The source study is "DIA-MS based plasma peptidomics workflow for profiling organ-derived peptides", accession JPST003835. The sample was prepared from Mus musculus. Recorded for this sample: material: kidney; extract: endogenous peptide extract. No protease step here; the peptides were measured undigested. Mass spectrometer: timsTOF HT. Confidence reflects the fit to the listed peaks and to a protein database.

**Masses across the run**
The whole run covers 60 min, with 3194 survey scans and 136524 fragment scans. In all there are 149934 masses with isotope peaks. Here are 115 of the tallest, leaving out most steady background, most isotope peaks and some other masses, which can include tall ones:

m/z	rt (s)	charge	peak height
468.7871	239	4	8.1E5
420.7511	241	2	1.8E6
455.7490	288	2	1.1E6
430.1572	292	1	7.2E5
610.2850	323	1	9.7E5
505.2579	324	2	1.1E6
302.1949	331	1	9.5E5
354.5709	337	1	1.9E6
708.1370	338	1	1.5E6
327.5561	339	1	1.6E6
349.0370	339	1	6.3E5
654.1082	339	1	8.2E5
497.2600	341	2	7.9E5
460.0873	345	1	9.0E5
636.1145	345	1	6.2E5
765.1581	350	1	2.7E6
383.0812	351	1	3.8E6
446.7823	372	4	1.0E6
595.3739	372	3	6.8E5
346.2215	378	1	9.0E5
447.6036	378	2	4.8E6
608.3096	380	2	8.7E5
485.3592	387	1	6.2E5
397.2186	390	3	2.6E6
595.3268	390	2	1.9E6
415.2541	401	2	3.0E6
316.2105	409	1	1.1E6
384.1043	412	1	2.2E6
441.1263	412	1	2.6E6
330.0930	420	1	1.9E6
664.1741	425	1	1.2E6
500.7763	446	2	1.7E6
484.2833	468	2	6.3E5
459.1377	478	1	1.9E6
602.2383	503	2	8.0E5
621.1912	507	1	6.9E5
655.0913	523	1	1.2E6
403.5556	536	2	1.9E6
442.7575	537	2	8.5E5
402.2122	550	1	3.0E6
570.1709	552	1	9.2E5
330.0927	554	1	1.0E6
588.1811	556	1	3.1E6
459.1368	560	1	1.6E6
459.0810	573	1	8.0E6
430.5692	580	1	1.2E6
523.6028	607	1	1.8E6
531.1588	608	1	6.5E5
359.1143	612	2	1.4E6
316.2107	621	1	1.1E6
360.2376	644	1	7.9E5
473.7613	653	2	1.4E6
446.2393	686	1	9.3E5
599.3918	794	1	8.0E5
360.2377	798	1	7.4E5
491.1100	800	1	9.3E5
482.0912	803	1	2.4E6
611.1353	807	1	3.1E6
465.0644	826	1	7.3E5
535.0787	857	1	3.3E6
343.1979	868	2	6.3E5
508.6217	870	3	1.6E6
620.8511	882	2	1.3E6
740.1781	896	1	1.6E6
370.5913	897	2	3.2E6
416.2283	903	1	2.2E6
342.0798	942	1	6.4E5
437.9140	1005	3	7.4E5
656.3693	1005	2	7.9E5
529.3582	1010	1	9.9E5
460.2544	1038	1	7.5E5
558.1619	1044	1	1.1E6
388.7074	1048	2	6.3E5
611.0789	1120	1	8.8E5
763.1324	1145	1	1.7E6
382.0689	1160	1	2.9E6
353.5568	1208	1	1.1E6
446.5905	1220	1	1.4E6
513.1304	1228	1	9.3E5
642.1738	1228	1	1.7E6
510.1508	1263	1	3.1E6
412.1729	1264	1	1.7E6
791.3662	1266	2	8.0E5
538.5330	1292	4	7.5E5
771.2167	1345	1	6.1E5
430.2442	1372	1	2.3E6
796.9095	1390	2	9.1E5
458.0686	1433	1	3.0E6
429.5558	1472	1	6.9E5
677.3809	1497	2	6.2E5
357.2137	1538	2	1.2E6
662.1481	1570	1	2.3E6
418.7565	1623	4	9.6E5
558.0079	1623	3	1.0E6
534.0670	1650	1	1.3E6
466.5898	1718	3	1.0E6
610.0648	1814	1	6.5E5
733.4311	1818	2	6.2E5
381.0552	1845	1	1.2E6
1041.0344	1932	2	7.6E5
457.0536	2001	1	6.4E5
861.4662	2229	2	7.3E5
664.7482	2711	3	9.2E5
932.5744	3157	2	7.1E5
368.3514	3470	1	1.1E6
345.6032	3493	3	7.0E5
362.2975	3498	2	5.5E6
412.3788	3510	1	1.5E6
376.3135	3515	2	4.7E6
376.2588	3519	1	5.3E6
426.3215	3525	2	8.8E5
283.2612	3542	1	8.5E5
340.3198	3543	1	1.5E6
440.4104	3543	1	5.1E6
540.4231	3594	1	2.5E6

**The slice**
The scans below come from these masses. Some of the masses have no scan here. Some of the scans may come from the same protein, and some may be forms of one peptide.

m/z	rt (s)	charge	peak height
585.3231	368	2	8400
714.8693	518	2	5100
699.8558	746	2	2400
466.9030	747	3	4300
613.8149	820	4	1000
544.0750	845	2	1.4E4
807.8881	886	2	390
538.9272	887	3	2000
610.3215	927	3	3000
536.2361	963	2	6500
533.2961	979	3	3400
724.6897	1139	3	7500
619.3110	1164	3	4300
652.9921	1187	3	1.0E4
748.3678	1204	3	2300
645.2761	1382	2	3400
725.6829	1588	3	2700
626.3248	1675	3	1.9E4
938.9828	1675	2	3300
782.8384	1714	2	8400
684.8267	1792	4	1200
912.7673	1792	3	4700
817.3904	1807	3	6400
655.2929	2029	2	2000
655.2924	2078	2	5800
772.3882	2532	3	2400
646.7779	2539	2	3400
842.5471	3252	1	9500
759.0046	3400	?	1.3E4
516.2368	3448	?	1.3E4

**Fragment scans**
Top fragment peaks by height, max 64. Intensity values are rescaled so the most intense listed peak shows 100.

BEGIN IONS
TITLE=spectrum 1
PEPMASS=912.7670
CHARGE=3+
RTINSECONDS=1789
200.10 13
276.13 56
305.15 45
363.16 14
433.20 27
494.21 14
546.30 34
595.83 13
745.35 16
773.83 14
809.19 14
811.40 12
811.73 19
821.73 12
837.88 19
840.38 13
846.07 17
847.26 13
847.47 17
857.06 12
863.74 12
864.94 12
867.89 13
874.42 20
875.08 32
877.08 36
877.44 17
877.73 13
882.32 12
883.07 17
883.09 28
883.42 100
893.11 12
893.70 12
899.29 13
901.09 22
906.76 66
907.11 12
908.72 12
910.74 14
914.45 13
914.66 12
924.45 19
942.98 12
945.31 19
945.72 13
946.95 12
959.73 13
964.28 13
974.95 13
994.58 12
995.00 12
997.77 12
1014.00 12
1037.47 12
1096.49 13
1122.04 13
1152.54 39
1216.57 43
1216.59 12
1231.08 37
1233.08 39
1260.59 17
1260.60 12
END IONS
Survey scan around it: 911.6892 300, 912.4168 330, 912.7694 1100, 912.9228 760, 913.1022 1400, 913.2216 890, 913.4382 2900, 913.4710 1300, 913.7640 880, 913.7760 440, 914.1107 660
Assignments: y3 (305.15), y4 (433.20), y11^2 (595.83), y18^2 (1014.00), y20^2 (1122.04), y22^2 (1231.08), y23^3 (863.74), b2 (276.13), b3 (363.16), b4 (494.21), b13^2 (773.83), b14^2 (837.88), b20^2 (1152.54), b21^2 (1216.57), y2-H2O (200.10), parent-H2O^3 (906.76)
Plausible peptides:
1. FQSMTDYGKDLMEKAKTSEIQSQA, 0.90

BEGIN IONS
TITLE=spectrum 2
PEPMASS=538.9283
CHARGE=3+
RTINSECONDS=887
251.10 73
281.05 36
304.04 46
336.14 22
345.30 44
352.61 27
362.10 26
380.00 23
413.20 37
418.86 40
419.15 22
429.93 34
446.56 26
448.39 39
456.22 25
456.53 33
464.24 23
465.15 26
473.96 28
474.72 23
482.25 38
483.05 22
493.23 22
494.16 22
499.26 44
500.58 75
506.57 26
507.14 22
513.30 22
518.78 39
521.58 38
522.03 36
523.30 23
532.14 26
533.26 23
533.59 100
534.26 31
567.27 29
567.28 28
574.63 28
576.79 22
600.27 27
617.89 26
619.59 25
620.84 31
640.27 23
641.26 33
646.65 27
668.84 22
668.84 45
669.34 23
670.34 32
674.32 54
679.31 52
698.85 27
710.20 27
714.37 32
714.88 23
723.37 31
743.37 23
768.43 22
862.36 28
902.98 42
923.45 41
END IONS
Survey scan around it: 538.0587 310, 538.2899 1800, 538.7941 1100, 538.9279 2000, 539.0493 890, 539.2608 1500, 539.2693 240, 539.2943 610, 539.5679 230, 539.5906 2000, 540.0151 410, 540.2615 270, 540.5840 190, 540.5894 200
Assignments: y3 (336.14), y4 (464.24), y8 (923.45), y12^2 (668.84), y13^3 (500.58), y10-H2O^2 (567.28), b6-H2O (674.32), b10-H2O^2 (567.27), a2 (251.10), parent-NH3^3 (533.26)
Plausible peptides:
1. DYGKDLMEKAKTSE, 0.90

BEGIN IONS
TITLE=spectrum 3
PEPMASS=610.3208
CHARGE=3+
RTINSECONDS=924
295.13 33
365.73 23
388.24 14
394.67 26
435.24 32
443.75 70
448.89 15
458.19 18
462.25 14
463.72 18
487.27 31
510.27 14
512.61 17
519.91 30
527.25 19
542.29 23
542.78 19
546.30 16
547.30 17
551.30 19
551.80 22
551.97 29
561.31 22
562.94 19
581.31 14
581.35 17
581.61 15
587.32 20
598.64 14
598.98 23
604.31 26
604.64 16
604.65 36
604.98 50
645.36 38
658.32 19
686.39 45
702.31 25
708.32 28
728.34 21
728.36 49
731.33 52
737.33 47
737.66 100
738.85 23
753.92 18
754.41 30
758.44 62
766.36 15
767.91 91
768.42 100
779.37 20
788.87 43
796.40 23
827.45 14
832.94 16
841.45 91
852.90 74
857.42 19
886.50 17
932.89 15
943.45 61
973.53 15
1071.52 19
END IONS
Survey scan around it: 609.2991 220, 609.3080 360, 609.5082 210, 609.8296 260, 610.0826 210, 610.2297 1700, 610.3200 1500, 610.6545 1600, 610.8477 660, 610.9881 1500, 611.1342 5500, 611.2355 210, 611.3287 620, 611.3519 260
Assignments: y2 (295.13), y3 (458.19), y6 (728.36), y8 (943.45), y9 (1071.52), b6 (645.36), b7 (758.44), b8 (886.50), b8^2 (443.75), b9 (973.53), b9^2 (487.27), b10^2 (551.30), b13^2 (686.39), b14^2 (767.91), b15^2 (841.45), y8-NH3^2 (463.72), y9-H2O^2 (527.25), b8-NH3^2 (435.24), b10-H2O^2 (542.29), b10-NH3^2 (542.78), b15-NH3^2 (832.94), parent-H2O^3 (604.31), parent-NH3^3 (604.65), KAYF internal (510.27), b10^2 M+1 (551.80), parent-NH3^3 M+1 (604.98), b14^2 M+1 (768.42)
Plausible peptides:
1. KAKTSEIQSQAKAYFE, 0.99

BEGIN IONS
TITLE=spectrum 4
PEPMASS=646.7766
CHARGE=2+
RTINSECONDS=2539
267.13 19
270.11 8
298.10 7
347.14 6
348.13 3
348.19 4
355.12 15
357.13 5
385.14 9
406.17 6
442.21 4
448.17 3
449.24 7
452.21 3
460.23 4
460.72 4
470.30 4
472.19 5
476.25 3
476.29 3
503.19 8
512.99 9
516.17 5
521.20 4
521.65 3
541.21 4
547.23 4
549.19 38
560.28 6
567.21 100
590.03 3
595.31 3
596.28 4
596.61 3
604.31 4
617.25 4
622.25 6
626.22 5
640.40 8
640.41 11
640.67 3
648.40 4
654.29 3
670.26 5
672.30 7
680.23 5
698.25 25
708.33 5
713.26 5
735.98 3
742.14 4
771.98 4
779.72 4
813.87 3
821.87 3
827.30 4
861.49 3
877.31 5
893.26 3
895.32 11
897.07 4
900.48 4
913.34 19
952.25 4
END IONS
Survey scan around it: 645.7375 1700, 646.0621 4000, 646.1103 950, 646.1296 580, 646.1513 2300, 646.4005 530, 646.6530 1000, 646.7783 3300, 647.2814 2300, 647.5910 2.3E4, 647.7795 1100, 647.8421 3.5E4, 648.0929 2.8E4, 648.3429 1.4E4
Assignments: y2 (267.13), y5 (595.31), b3 (298.10), b4 (355.12), b6 (567.21), b7 (698.25), b9 (913.34), y4-H2O (449.24), y6-H2O (708.33), b6-H2O (549.19), b7-H2O (680.23), b9-H2O (895.32), a3 (270.11), SLF internal (348.19), DGPD internal (385.14), MQSL internal (460.23), PDMQ internal (472.19), QSLF internal (476.25), PDMQSL internal (672.30)
Plausible peptides:
1. (pyro)-QADGPDMQSLFT, 0.99

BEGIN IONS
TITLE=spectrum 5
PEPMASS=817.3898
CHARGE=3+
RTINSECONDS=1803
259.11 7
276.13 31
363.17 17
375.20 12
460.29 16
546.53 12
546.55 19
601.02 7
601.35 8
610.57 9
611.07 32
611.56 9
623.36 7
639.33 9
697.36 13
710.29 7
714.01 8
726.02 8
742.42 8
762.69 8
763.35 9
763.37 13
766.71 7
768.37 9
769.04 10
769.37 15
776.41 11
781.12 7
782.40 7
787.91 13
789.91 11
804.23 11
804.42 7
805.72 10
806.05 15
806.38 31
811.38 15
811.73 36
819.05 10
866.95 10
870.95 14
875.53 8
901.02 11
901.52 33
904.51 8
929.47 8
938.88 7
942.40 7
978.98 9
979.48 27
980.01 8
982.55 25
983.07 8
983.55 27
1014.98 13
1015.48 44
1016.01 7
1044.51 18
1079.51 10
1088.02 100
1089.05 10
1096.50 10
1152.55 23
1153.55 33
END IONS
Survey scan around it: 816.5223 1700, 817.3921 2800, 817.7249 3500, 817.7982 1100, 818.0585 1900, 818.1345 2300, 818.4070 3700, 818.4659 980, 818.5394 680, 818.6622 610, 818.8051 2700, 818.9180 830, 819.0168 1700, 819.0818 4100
Relative to scan 1, the neutral mass is about 286.13 Da lighter. Shared peaks include scan 1's b2, b3 and b20^2. Shifted by that mass, divided by the ion's charge: scan 1's y18^2 to 870.95 (y15^2 here), y20^2 to 978.98 (y17^2 here), y22^2 to 1088.02 (y19^2 here), y23^3 to 768.37 (y20^3 here).
Assignments: y7 (776.41), y8 (904.51), y15^2 (870.95), y17^2 (978.98), y18^2 (1044.51), y19^2 (1088.02), y20^3 (768.37), b2 (276.13), b3 (363.17), b6 (710.29), b20^2 (1152.55), y19-NH3^2 (1079.51), b2-NH3 (259.11), parent-H2O^3 (811.38), parent-NH3^3 (811.73)
Plausible peptides:
1. FQSMTDYGKDLMEKAKTSEIQ, 0.90

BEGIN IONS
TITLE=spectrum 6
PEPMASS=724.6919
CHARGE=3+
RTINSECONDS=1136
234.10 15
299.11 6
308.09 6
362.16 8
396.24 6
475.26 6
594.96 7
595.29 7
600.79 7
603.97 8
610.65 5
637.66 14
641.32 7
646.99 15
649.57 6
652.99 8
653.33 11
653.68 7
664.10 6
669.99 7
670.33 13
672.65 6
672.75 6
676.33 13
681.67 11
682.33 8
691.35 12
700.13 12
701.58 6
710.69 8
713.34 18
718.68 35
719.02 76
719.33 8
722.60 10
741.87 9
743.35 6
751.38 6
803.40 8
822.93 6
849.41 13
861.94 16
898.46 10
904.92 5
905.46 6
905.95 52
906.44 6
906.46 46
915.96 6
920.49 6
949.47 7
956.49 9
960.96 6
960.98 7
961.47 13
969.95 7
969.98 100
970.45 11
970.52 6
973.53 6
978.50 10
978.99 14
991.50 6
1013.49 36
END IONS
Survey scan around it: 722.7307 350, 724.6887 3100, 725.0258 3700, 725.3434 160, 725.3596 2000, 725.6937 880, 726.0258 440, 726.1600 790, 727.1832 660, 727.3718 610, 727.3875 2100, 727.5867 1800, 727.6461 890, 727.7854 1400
Assignments: y2 (234.10), y3 (362.16), y4 (475.26), y8 (920.49), y9 (991.50), y17^2 (978.50), b15^2 (849.41), b16^2 (905.95), b17^2 (969.98), b18^2 (1013.49), b12-NH3^2 (682.33), b17-H2O^2 (960.98), b17-NH3^2 (961.47), parent-H2O^3 (718.68), parent-NH3^3 (719.02)
Plausible peptides:
1. TDYGKDLMEKAKTSEIQSQ, 0.90

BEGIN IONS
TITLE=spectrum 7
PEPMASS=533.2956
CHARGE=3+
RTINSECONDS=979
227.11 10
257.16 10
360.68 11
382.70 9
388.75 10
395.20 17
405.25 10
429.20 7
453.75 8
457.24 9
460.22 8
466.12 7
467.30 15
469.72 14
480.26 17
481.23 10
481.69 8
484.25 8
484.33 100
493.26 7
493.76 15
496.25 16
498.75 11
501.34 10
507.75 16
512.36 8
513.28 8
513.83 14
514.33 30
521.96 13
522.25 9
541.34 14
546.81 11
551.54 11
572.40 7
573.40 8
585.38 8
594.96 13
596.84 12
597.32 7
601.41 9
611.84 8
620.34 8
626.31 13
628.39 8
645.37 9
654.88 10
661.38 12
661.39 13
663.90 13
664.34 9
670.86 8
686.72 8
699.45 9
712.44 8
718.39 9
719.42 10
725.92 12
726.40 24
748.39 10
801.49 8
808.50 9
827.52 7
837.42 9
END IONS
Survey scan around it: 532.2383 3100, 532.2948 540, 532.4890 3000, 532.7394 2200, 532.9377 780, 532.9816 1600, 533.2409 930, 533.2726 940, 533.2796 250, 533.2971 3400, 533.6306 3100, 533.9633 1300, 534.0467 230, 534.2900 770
Assignments: y4 (484.33), y5 (585.38), y9^2 (546.81), y10^2 (597.32), y11^2 (661.38), y12^2 (725.92), y2-NH3 (257.16), y4-NH3 (467.30), y7-H2O (808.50), y7-NH3^2 (405.25), b5-NH3 (626.31), b8-NH3^2 (498.75)
Plausible peptides:
1. FEKTHEQLTPLVR, 0.99

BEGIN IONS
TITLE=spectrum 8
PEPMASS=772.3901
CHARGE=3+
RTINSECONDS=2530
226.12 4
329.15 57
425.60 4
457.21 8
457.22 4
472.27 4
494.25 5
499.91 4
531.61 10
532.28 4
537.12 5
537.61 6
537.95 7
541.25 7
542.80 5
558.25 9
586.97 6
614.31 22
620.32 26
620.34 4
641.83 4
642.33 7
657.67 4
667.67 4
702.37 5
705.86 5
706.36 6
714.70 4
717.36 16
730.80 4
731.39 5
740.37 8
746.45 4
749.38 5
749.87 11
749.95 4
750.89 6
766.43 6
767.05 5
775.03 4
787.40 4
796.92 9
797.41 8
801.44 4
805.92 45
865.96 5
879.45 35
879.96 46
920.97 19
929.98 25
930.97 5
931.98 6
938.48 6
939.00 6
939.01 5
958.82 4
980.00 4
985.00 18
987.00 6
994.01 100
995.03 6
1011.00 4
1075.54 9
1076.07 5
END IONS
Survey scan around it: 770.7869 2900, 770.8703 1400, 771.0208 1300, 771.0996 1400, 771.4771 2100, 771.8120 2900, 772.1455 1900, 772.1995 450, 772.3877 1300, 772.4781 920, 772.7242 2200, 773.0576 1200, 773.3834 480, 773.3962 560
Assignments: y2 (329.15), y3 (457.21), y4 (558.25), b12^2 (641.83), b13^2 (705.86), b14^2 (749.38), b15^2 (805.92), b16^2 (879.45), b17^2 (929.98), b18^2 (994.01), b19^2 (1075.54), b14-H2O^2 (740.37), b15-H2O^2 (796.92), b15-NH3^2 (797.41), b17-H2O^2 (920.97), b18-H2O^2 (985.00), b12^2 M+1 (642.33), b13^2 M+1 (706.36), b16^2 M+1 (879.96)
Plausible peptides:
1. ALVKRQADGPDMQSLFTQYF, 0.90

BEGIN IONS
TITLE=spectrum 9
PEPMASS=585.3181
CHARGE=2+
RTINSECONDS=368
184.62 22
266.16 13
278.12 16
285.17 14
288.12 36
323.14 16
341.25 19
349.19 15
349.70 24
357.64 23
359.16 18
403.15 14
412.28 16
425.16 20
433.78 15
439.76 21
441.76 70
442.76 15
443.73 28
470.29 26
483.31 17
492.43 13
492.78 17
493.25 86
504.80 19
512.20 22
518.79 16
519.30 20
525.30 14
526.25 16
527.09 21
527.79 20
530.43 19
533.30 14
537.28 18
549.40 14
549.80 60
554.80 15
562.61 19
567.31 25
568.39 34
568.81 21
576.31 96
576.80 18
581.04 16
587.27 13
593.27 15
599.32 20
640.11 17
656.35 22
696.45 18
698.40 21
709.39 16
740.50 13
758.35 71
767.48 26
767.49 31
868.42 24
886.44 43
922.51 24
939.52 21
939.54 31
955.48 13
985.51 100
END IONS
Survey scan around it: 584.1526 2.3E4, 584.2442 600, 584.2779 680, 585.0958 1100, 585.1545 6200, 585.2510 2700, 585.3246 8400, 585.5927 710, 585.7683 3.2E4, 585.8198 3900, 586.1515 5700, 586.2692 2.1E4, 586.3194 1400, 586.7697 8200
Assignments: y3 (288.12), y4 (403.15), y7 (758.35), y8 (886.44), y8^2 (443.73), y9 (985.51), y9^2 (493.25), y10^2 (549.80), b5 (568.39), b6 (696.45), b7 (767.49), b8^2 (441.76), b9 (939.54), b10^2 (518.79), y8-H2O (868.42), b9-NH3 (922.51), parent-H2O^2 (576.31), parent-NH3^2 (576.80), RQ internal (285.17)
Plausible peptides:
1. ALVKRQADGPD, 0.99

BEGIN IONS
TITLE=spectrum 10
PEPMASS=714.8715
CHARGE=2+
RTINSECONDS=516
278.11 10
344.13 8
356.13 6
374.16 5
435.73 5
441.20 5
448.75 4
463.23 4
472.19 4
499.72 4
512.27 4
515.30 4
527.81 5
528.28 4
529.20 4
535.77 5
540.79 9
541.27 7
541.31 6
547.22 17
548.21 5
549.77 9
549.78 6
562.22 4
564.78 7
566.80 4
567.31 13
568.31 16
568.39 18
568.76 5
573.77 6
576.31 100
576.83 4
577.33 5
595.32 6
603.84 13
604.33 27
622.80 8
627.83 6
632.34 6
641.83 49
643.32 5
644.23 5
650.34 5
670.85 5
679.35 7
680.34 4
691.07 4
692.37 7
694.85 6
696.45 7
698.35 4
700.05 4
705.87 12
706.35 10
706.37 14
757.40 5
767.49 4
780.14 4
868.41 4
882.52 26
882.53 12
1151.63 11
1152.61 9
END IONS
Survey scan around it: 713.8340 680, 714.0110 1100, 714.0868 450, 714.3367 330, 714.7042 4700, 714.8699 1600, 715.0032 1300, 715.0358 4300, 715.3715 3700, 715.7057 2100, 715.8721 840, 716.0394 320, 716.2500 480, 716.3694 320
Compared with scan 9, the neutral mass is about 259.11 Da heavier. Recurring here: scan 9's b5, b6 and b7. Shifted by that mass, divided by the ion's charge: scan 9's y3 to 547.22 (y5 here), y9^2 to 622.80 (y11^2 here), y10^2 to 679.35 (y12^2 here).
Assignments: y5 (547.22), y11^2 (622.80), y12^2 (679.35), b5 (568.39), b6 (696.45), b7 (767.49), b8 (882.52), b11 (1151.63), b11^2 (576.31), b12^2 (641.83), y4-H2O (472.19), y5-H2O (529.20), y6-H2O (644.23), b11-H2O^2 (567.31), parent-NH3^2 (706.35), PDM internal (344.13)
Plausible peptides:
1. ALVKRQADGPDMQ, 0.99

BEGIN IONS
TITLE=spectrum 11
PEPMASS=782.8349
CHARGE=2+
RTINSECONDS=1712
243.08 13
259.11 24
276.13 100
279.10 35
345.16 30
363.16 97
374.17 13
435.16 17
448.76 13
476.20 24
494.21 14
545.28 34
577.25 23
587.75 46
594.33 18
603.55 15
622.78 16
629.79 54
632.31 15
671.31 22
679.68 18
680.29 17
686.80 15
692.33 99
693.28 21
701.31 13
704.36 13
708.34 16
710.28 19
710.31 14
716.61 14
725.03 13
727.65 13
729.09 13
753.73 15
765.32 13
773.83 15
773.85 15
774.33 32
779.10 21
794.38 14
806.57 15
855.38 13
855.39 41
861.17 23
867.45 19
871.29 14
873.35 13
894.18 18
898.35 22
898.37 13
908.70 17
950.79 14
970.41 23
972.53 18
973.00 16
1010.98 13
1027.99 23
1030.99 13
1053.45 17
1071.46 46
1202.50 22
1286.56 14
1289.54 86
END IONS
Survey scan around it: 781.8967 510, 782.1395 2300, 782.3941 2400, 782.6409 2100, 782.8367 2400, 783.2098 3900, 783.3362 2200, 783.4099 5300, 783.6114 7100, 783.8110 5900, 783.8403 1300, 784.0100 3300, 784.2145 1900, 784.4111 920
Compared with scan 5, the neutral mass is about 885.49 Da lighter. Recurring here: that scan's b2, b3 and b6.
Assignments: y2 (279.10), y6 (692.33), y7 (855.39), y8 (970.41), y9 (1071.46), y10 (1202.50), y11 (1289.54), b2 (276.13), b3 (363.16), b4 (494.21), b6 (710.28), b7 (873.35), b11 (1286.56), y3-H2O (374.17), y9-H2O (1053.45), b2-NH3 (259.11), b3-H2O (345.16), b4-H2O (476.20), b5-H2O (577.25), parent-H2O^2 (773.83), parent-NH3^2 (774.33), SMTD internal (435.16)
Plausible peptides:
1. FQSMTDYGKDLME, 0.99

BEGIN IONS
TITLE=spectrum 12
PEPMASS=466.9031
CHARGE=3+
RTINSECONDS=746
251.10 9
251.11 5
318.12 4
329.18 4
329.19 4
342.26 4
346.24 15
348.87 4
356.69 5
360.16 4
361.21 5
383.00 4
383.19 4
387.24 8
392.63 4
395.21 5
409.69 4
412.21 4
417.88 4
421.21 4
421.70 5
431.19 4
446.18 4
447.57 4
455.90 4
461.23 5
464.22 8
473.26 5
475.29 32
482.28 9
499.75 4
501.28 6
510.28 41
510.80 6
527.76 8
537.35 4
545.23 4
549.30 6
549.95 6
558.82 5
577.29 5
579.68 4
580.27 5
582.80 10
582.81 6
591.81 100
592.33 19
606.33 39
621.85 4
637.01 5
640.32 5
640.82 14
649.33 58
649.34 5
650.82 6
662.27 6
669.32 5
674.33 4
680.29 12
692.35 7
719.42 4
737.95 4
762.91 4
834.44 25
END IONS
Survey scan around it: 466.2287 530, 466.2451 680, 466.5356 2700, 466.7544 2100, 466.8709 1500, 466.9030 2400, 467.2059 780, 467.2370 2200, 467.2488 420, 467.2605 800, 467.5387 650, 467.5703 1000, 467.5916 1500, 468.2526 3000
Assignments: y3 (346.24), y4 (475.29), y5 (606.33), y7 (834.44), y9^2 (510.28), y10^2 (591.81), y11^2 (649.33), b6 (680.29), y8-NH3^2 (473.26), y9-H2O^2 (501.28), y10-H2O^2 (582.80), y11-H2O^2 (640.32), b6-H2O (662.27), parent-NH3^3 (461.23), EKA internal (329.18), DLM internal (360.16), DYGK internal (464.22)
Plausible peptides:
1. TDYGKDLMEKAK, 0.99

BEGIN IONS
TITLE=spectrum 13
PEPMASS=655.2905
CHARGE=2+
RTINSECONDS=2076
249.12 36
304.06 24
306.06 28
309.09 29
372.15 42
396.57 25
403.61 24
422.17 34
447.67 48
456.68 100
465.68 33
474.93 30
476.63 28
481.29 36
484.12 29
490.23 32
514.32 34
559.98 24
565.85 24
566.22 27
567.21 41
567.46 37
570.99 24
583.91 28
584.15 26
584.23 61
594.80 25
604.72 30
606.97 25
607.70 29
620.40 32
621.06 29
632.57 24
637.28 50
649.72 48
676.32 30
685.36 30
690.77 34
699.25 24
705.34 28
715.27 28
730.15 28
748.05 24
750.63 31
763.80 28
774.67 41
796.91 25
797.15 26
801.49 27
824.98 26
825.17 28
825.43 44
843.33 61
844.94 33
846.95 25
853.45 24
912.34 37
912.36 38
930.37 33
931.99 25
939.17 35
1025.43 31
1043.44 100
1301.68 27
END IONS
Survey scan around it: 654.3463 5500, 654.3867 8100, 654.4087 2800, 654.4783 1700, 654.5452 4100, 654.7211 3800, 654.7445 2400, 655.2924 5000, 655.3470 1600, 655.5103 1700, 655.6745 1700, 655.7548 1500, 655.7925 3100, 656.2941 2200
Relative to scan 4, the neutral mass is about 17.03 Da heavier. Shifted by that mass: scan 4's b4 to 372.15, b6 to 584.23, b7 to 715.27.
Assignments: b4 (372.15), b6 (584.23), b7 (715.27), b8 (843.33), b10 (1043.44), y2-H2O (249.12), b6-H2O (566.22), b6-NH3 (567.21), b9-H2O (912.36), b10-H2O (1025.43)
Plausible peptides:
1. QADGPDMQSLFT, 0.99

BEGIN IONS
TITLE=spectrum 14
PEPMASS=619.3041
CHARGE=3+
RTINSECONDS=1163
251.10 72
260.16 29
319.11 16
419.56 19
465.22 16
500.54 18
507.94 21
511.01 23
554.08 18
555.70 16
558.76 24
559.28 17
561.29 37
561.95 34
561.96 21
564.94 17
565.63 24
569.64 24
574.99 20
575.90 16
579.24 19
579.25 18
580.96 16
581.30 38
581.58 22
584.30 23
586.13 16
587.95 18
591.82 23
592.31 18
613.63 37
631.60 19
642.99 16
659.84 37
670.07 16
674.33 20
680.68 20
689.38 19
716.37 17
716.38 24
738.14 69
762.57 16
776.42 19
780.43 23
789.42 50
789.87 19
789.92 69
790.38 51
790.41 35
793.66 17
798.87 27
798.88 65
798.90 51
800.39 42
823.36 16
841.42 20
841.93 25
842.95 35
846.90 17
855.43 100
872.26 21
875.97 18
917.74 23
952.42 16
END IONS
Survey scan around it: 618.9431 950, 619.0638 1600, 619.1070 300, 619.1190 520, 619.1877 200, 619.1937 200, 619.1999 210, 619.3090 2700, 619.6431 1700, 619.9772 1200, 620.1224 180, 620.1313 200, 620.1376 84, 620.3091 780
Assignments: y2 (260.16), y7 (776.42), y14^2 (789.42), y15^3 (580.96), b5 (579.24), b7 (823.36), b8 (952.42), b14^2 (798.88), b15^2 (855.43), y5-H2O (559.28), b14-H2O^2 (789.87), b14-NH3^2 (790.38), b15-NH3^2 (846.90), a2 (251.10), parent-NH3^3 (613.63), y14^2 M+1 (789.92)
Plausible peptides:
1. DYGKDLMEKAKTSEIQ, 0.90

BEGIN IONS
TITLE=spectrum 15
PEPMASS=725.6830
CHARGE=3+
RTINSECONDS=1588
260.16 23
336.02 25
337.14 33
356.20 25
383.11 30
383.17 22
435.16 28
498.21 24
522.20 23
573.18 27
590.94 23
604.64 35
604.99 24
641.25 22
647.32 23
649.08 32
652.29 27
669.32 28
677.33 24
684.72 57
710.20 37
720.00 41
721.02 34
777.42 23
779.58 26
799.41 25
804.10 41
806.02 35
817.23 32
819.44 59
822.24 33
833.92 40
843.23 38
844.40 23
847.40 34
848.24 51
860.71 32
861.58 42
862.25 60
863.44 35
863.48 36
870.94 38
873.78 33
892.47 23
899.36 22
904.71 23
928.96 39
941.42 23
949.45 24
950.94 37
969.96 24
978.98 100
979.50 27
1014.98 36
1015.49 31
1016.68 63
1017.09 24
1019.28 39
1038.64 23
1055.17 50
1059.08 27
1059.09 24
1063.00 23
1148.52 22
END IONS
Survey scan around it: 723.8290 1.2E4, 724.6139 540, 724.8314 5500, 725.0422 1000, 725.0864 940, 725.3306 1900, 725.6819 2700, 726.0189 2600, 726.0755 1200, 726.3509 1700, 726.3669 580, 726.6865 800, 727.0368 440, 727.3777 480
Against scan 5, the neutral mass is about 275.12 Da lighter. The peaks in common include that scan's y15^2 and y17^2. Moved by the same mass, divided by the ion's charge: scan 5's b6 to 435.16 (b4 here), b20^2 to 1014.98 (b18^2 here).
Assignments: y2 (260.16), y15^2 (870.94), y17^2 (978.98), b4 (435.16), b18^2 (1014.98), b7-H2O^2 (383.17), parent-NH3^3 (720.00)
Plausible peptides:
1. SMTDYGKDLMEKAKTSEIQ, 0.60
2. none of these, 0.40

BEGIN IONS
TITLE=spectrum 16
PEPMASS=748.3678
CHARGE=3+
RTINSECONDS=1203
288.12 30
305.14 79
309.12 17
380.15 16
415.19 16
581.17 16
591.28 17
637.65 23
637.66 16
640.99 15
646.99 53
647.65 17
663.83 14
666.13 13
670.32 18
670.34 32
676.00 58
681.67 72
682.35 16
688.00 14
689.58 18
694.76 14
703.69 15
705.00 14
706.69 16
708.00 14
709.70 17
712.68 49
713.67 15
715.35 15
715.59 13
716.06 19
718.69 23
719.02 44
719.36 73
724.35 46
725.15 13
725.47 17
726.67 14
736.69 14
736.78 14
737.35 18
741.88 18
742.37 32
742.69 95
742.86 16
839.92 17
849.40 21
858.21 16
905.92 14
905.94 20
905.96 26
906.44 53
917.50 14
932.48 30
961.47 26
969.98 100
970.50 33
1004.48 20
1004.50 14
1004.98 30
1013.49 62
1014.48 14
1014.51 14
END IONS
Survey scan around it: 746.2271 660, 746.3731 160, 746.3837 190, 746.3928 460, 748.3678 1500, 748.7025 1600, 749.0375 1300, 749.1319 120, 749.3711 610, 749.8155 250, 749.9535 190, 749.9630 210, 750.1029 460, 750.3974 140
Relative to scan 6, the neutral mass is about 71.03 Da heavier. Recurring here: that scan's b15^2, b16^2, b17^2 and b18^2.
Assignments: y3 (305.14), y15^2 (839.92), y17^2 (932.48), b3 (380.15), b10^2 (591.28), b15^2 (849.40), b16^2 (905.94), b17^2 (969.98), b18^2 (1013.49), y3-NH3 (288.12), y4-H2O (415.19), b17-NH3^2 (961.47), b18-NH3^2 (1004.98), parent-H2O^3 (742.37), parent-NH3^3 (742.69)
Plausible peptides:
1. TDYGKDLMEKAKTSEIQSQA, 0.90

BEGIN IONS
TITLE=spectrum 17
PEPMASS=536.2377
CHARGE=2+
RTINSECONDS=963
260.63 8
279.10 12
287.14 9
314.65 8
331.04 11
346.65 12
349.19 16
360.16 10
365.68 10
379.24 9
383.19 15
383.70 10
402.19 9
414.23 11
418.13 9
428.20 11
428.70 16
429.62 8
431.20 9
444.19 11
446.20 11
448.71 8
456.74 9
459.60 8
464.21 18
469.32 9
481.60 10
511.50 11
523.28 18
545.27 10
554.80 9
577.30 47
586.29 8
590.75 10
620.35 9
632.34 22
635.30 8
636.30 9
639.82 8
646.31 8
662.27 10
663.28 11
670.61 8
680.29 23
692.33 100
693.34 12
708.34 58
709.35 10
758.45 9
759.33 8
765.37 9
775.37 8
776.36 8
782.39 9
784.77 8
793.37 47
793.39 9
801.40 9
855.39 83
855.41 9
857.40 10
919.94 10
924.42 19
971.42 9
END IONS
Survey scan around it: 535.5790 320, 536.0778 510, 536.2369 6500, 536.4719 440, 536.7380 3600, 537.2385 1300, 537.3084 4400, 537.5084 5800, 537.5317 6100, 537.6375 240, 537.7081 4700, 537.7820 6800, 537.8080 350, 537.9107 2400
Relative to scan 12, this peptide measures about 327.23 Da lighter. The peaks in common include scan 12's b6. Shifted by that mass, divided by the ion's charge: that scan's y5 to 279.10 (y2 here), y10^2 to 428.20 (y7^2 here).
Assignments: y2 (279.10), y5 (635.30), y6 (692.33), y7 (855.39), y7^2 (428.20), b6 (680.29), b7 (793.37), b8 (924.42), b6-H2O (662.27), b7-H2O (775.37), b7-NH3 (776.36), YGK internal (349.19), DLM internal (360.16), GKDL internal (414.23)
Plausible peptides:
1. TDYGKDLME, 0.98

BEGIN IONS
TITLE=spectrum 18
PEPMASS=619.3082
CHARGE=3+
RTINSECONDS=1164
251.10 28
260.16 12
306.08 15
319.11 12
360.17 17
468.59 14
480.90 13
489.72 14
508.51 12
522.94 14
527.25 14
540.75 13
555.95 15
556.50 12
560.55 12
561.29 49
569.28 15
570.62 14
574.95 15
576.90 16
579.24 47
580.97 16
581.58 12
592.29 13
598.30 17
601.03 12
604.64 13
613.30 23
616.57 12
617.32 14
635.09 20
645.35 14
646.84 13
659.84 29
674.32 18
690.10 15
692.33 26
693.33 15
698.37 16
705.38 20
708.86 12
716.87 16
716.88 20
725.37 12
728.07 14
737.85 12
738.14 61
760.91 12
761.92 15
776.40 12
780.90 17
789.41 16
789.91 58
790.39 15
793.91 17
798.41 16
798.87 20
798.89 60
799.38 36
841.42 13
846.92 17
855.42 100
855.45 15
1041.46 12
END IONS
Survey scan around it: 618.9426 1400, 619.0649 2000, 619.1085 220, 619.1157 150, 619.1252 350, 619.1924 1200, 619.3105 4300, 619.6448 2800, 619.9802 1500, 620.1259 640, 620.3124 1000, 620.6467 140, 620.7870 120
Same precursor as scan 14 and at about the same time. Shared peaks include that scan's b5, b14^2, b15^2, y2, y7, y14^2 and y15^3.
Assignments: y2 (260.16), y6 (705.38), y7 (776.40), y13^2 (760.91), y14^2 (789.41), y15^3 (580.97), b5 (579.24), b6 (692.33), b9^2 (540.75), b14^2 (798.89), b15^2 (855.42), y14-NH3^2 (780.90), b6-H2O (674.32), b15-NH3^2 (846.92), a2 (251.10), parent-H2O^3 (613.30)
Plausible peptides:
1. DYGKDLMEKAKTSEIQ, 0.99

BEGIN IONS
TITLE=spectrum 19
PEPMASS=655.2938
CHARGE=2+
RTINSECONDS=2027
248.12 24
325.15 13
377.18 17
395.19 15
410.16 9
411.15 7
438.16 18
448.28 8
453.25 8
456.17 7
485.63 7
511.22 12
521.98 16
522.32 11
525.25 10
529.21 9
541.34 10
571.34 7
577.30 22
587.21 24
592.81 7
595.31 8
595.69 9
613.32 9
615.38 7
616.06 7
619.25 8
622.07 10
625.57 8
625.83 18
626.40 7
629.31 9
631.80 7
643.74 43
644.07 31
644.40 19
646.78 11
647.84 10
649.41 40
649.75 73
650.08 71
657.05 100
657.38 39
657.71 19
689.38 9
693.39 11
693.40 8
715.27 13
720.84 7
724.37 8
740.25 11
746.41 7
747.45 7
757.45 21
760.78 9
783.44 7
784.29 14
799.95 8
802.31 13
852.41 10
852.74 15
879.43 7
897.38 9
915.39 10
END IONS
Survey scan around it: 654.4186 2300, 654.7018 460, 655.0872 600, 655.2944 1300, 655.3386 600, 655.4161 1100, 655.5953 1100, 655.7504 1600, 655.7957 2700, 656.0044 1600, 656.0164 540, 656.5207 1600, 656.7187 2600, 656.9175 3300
Assignments: y2 (248.12), y3 (395.19), y5 (595.31), b5 (456.17), b6 (587.21), b7 (715.27), b8 (802.31), b9 (915.39), y3-H2O (377.18), y5-H2O (577.30), b5-H2O (438.16), b8-H2O (784.29), b9-H2O (897.38), parent-NH3^2 (646.78)
Plausible peptides:
1. ADGPDMQSLFTQ, 0.99

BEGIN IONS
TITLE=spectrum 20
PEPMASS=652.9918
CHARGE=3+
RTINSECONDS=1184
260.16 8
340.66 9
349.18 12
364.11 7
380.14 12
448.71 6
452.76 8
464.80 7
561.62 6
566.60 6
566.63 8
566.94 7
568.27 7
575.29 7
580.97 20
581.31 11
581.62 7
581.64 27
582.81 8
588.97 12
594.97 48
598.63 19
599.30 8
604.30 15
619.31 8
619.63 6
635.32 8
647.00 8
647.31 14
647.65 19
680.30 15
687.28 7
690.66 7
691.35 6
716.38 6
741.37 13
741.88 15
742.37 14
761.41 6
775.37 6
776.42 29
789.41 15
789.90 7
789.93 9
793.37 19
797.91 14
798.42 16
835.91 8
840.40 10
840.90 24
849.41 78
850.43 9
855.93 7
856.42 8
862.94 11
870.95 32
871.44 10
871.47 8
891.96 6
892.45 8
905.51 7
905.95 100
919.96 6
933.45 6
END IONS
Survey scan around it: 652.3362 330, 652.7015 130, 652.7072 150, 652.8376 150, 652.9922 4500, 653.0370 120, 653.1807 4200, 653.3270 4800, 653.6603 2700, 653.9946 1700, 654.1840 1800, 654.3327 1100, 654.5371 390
Against scan 18, the neutral mass is about 101.05 Da heavier. Shared peaks include that scan's y2, y7, y14^2 and y15^3. Moved by the same mass, divided by the ion's charge: that scan's b6 to 793.37 (b7 here), b14^2 to 849.41 (b15^2 here), b15^2 to 905.95 (b16^2 here).
Assignments: y2 (260.16), y7 (776.42), y8^2 (452.76), y14^2 (789.41), y15^2 (870.95), y15^3 (580.97), y16^3 (619.31), b3 (380.14), b7 (793.37), b13^2 (741.37), b15^2 (849.41), b16^2 (905.95), y16-NH3^2 (919.96), b7-H2O (775.37), b15-H2O^2 (840.40), b15-NH3^2 (840.90), parent-NH3^3 (647.31), b13^2 M+1 (741.88)
Plausible peptides:
1. TDYGKDLMEKAKTSEIQ, 0.99

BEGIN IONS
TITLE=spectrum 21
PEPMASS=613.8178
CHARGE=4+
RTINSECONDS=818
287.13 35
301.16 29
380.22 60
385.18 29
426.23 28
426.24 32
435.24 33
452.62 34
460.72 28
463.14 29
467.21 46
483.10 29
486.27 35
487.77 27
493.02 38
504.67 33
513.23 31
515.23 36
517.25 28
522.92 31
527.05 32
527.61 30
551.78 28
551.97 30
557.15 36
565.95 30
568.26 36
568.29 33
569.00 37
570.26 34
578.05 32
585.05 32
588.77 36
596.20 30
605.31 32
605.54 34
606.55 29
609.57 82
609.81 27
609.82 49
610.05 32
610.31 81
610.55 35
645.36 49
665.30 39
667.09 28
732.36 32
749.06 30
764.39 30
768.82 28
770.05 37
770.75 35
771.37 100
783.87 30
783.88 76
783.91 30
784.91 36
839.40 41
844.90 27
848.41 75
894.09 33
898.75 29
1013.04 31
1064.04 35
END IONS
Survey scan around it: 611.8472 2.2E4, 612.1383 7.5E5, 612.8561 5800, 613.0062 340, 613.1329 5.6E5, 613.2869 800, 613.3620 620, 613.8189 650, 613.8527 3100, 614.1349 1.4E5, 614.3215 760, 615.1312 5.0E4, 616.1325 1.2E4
Assignments: y6 (771.37), y13^2 (783.88), y13^3 (522.92), b6 (645.36), y9-NH3^2 (568.26), y14-NH3^2 (839.40), b8-NH3^2 (435.24), parent-NH3^4 (609.57), parent-NH3^4 M+1 (609.82)
Plausible peptides:
1. KAKTSEIQSQAKAYFEKTHEQ, 0.60
2. none of these, 0.40

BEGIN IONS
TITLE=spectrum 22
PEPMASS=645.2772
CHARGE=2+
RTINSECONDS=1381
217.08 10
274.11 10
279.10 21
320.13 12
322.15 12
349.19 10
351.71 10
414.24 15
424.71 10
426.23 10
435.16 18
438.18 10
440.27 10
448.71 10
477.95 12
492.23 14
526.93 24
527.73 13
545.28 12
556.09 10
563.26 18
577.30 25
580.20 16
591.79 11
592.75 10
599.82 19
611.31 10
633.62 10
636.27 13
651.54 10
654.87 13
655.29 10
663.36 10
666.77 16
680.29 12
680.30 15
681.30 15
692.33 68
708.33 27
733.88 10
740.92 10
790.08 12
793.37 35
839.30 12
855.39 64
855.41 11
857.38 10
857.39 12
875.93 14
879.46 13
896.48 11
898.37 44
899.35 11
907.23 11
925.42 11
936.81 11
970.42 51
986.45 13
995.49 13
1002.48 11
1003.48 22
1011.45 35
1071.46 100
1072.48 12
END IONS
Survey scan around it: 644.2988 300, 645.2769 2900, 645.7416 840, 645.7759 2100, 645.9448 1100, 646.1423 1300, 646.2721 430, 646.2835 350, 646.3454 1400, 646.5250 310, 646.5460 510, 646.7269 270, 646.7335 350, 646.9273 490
Against scan 17, the neutral mass is about 218.08 Da heavier. Shared peaks include scan 17's y2, y6 and y7. Shifted by that mass: that scan's b6 to 898.37 (b8 here), b7 to 1011.45 (b9 here).
Assignments: y2 (279.10), y6 (692.33), y7 (855.39), y8 (970.42), y9 (1071.46), b3 (320.13), b4 (435.16), b8 (898.37), b9 (1011.45), y10-H2O^2 (592.75), b5-H2O (580.20), parent-H2O^2 (636.27), GKDL internal (414.24)
Plausible peptides:
1. SMTDYGKDLME, 0.99

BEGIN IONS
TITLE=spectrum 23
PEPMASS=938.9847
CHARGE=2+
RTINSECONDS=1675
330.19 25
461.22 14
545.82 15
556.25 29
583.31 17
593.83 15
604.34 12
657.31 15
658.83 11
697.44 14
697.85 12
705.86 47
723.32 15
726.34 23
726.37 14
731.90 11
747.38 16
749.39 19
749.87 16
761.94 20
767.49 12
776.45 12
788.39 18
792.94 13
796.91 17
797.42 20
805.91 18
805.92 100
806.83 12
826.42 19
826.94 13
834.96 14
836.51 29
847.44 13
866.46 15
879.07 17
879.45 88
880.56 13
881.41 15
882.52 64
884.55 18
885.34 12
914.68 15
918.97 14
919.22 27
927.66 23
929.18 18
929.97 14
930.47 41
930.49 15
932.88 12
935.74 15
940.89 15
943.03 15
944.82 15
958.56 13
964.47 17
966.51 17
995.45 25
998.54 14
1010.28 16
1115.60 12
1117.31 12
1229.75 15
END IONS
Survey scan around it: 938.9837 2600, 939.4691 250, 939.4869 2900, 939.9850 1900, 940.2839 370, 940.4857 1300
Relative to scan 8, this peptide measures about 438.19 Da lighter. Shared peaks include scan 8's b13^2, b14^2, b15^2 and b16^2.
Assignments: y6 (726.34), y9 (995.45), b7 (767.49), b8 (882.52), b13^2 (705.86), b14^2 (749.39), b15^2 (805.92), b16^2 (879.45), y14-H2O^2 (788.39), b15-H2O^2 (796.91), b15-NH3^2 (797.42), parent-H2O^2 (929.97), parent-NH3^2 (930.47)
Plausible peptides:
1. ALVKRQADGPDMQSLFT, 0.90

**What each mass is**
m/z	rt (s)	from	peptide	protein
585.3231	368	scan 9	ALVKRQADGPD	Apoa2
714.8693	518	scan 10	ALVKRQADGPDMQ	Apoa2
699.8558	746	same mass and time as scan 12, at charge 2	TDYGKDLMEKAK	Apoa2
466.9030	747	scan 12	TDYGKDLMEKAK	Apoa2
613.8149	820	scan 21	KAKTSEIQSQAKAYFEKTHEQ (uncertain)	Apoa2, if the peptide is right
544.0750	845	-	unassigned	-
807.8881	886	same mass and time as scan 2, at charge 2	DYGKDLMEKAKTSE	Apoa2
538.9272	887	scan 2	DYGKDLMEKAKTSE	Apoa2
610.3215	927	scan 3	KAKTSEIQSQAKAYFE	Apoa2
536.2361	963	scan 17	TDYGKDLME	Apoa2
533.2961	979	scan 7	FEKTHEQLTPLVR	Apoa2
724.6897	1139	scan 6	TDYGKDLMEKAKTSEIQSQ	Apoa2
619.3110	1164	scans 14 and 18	DYGKDLMEKAKTSEIQ	Apoa2
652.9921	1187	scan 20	TDYGKDLMEKAKTSEIQ	Apoa2
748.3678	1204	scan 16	TDYGKDLMEKAKTSEIQSQA	Apoa2
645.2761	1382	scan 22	SMTDYGKDLME	Apoa2
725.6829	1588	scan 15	SMTDYGKDLMEKAKTSEIQ (uncertain)	Apoa2, if the peptide is right
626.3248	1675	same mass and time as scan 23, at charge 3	ALVKRQADGPDMQSLFT	Apoa2
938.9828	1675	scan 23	ALVKRQADGPDMQSLFT	Apoa2
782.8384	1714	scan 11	FQSMTDYGKDLME	Apoa2
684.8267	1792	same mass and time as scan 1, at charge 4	FQSMTDYGKDLMEKAKTSEIQSQA	Apoa2
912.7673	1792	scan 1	FQSMTDYGKDLMEKAKTSEIQSQA	Apoa2
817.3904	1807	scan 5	FQSMTDYGKDLMEKAKTSEIQ	Apoa2
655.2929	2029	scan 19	ADGPDMQSLFTQ	Apoa2
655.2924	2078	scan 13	QADGPDMQSLFT	Apoa2
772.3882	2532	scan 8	ALVKRQADGPDMQSLFTQYF	Apoa2
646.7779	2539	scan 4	(pyro)-QADGPDMQSLFT	Apoa2
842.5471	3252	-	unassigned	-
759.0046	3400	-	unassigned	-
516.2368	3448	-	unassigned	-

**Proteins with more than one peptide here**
- Scans 1, 2, 3, 4, 5, 6, 7, 8, 9, 10, 11, 12, 13, 14, 16, 17, 18, 19, 20, 22 and 23: 19 peptides of Apolipoprotein A-II (Apoa2, P09813). These scans cover residues 19-77 of its 102 residues. Scans 15 and 21 may belong here too.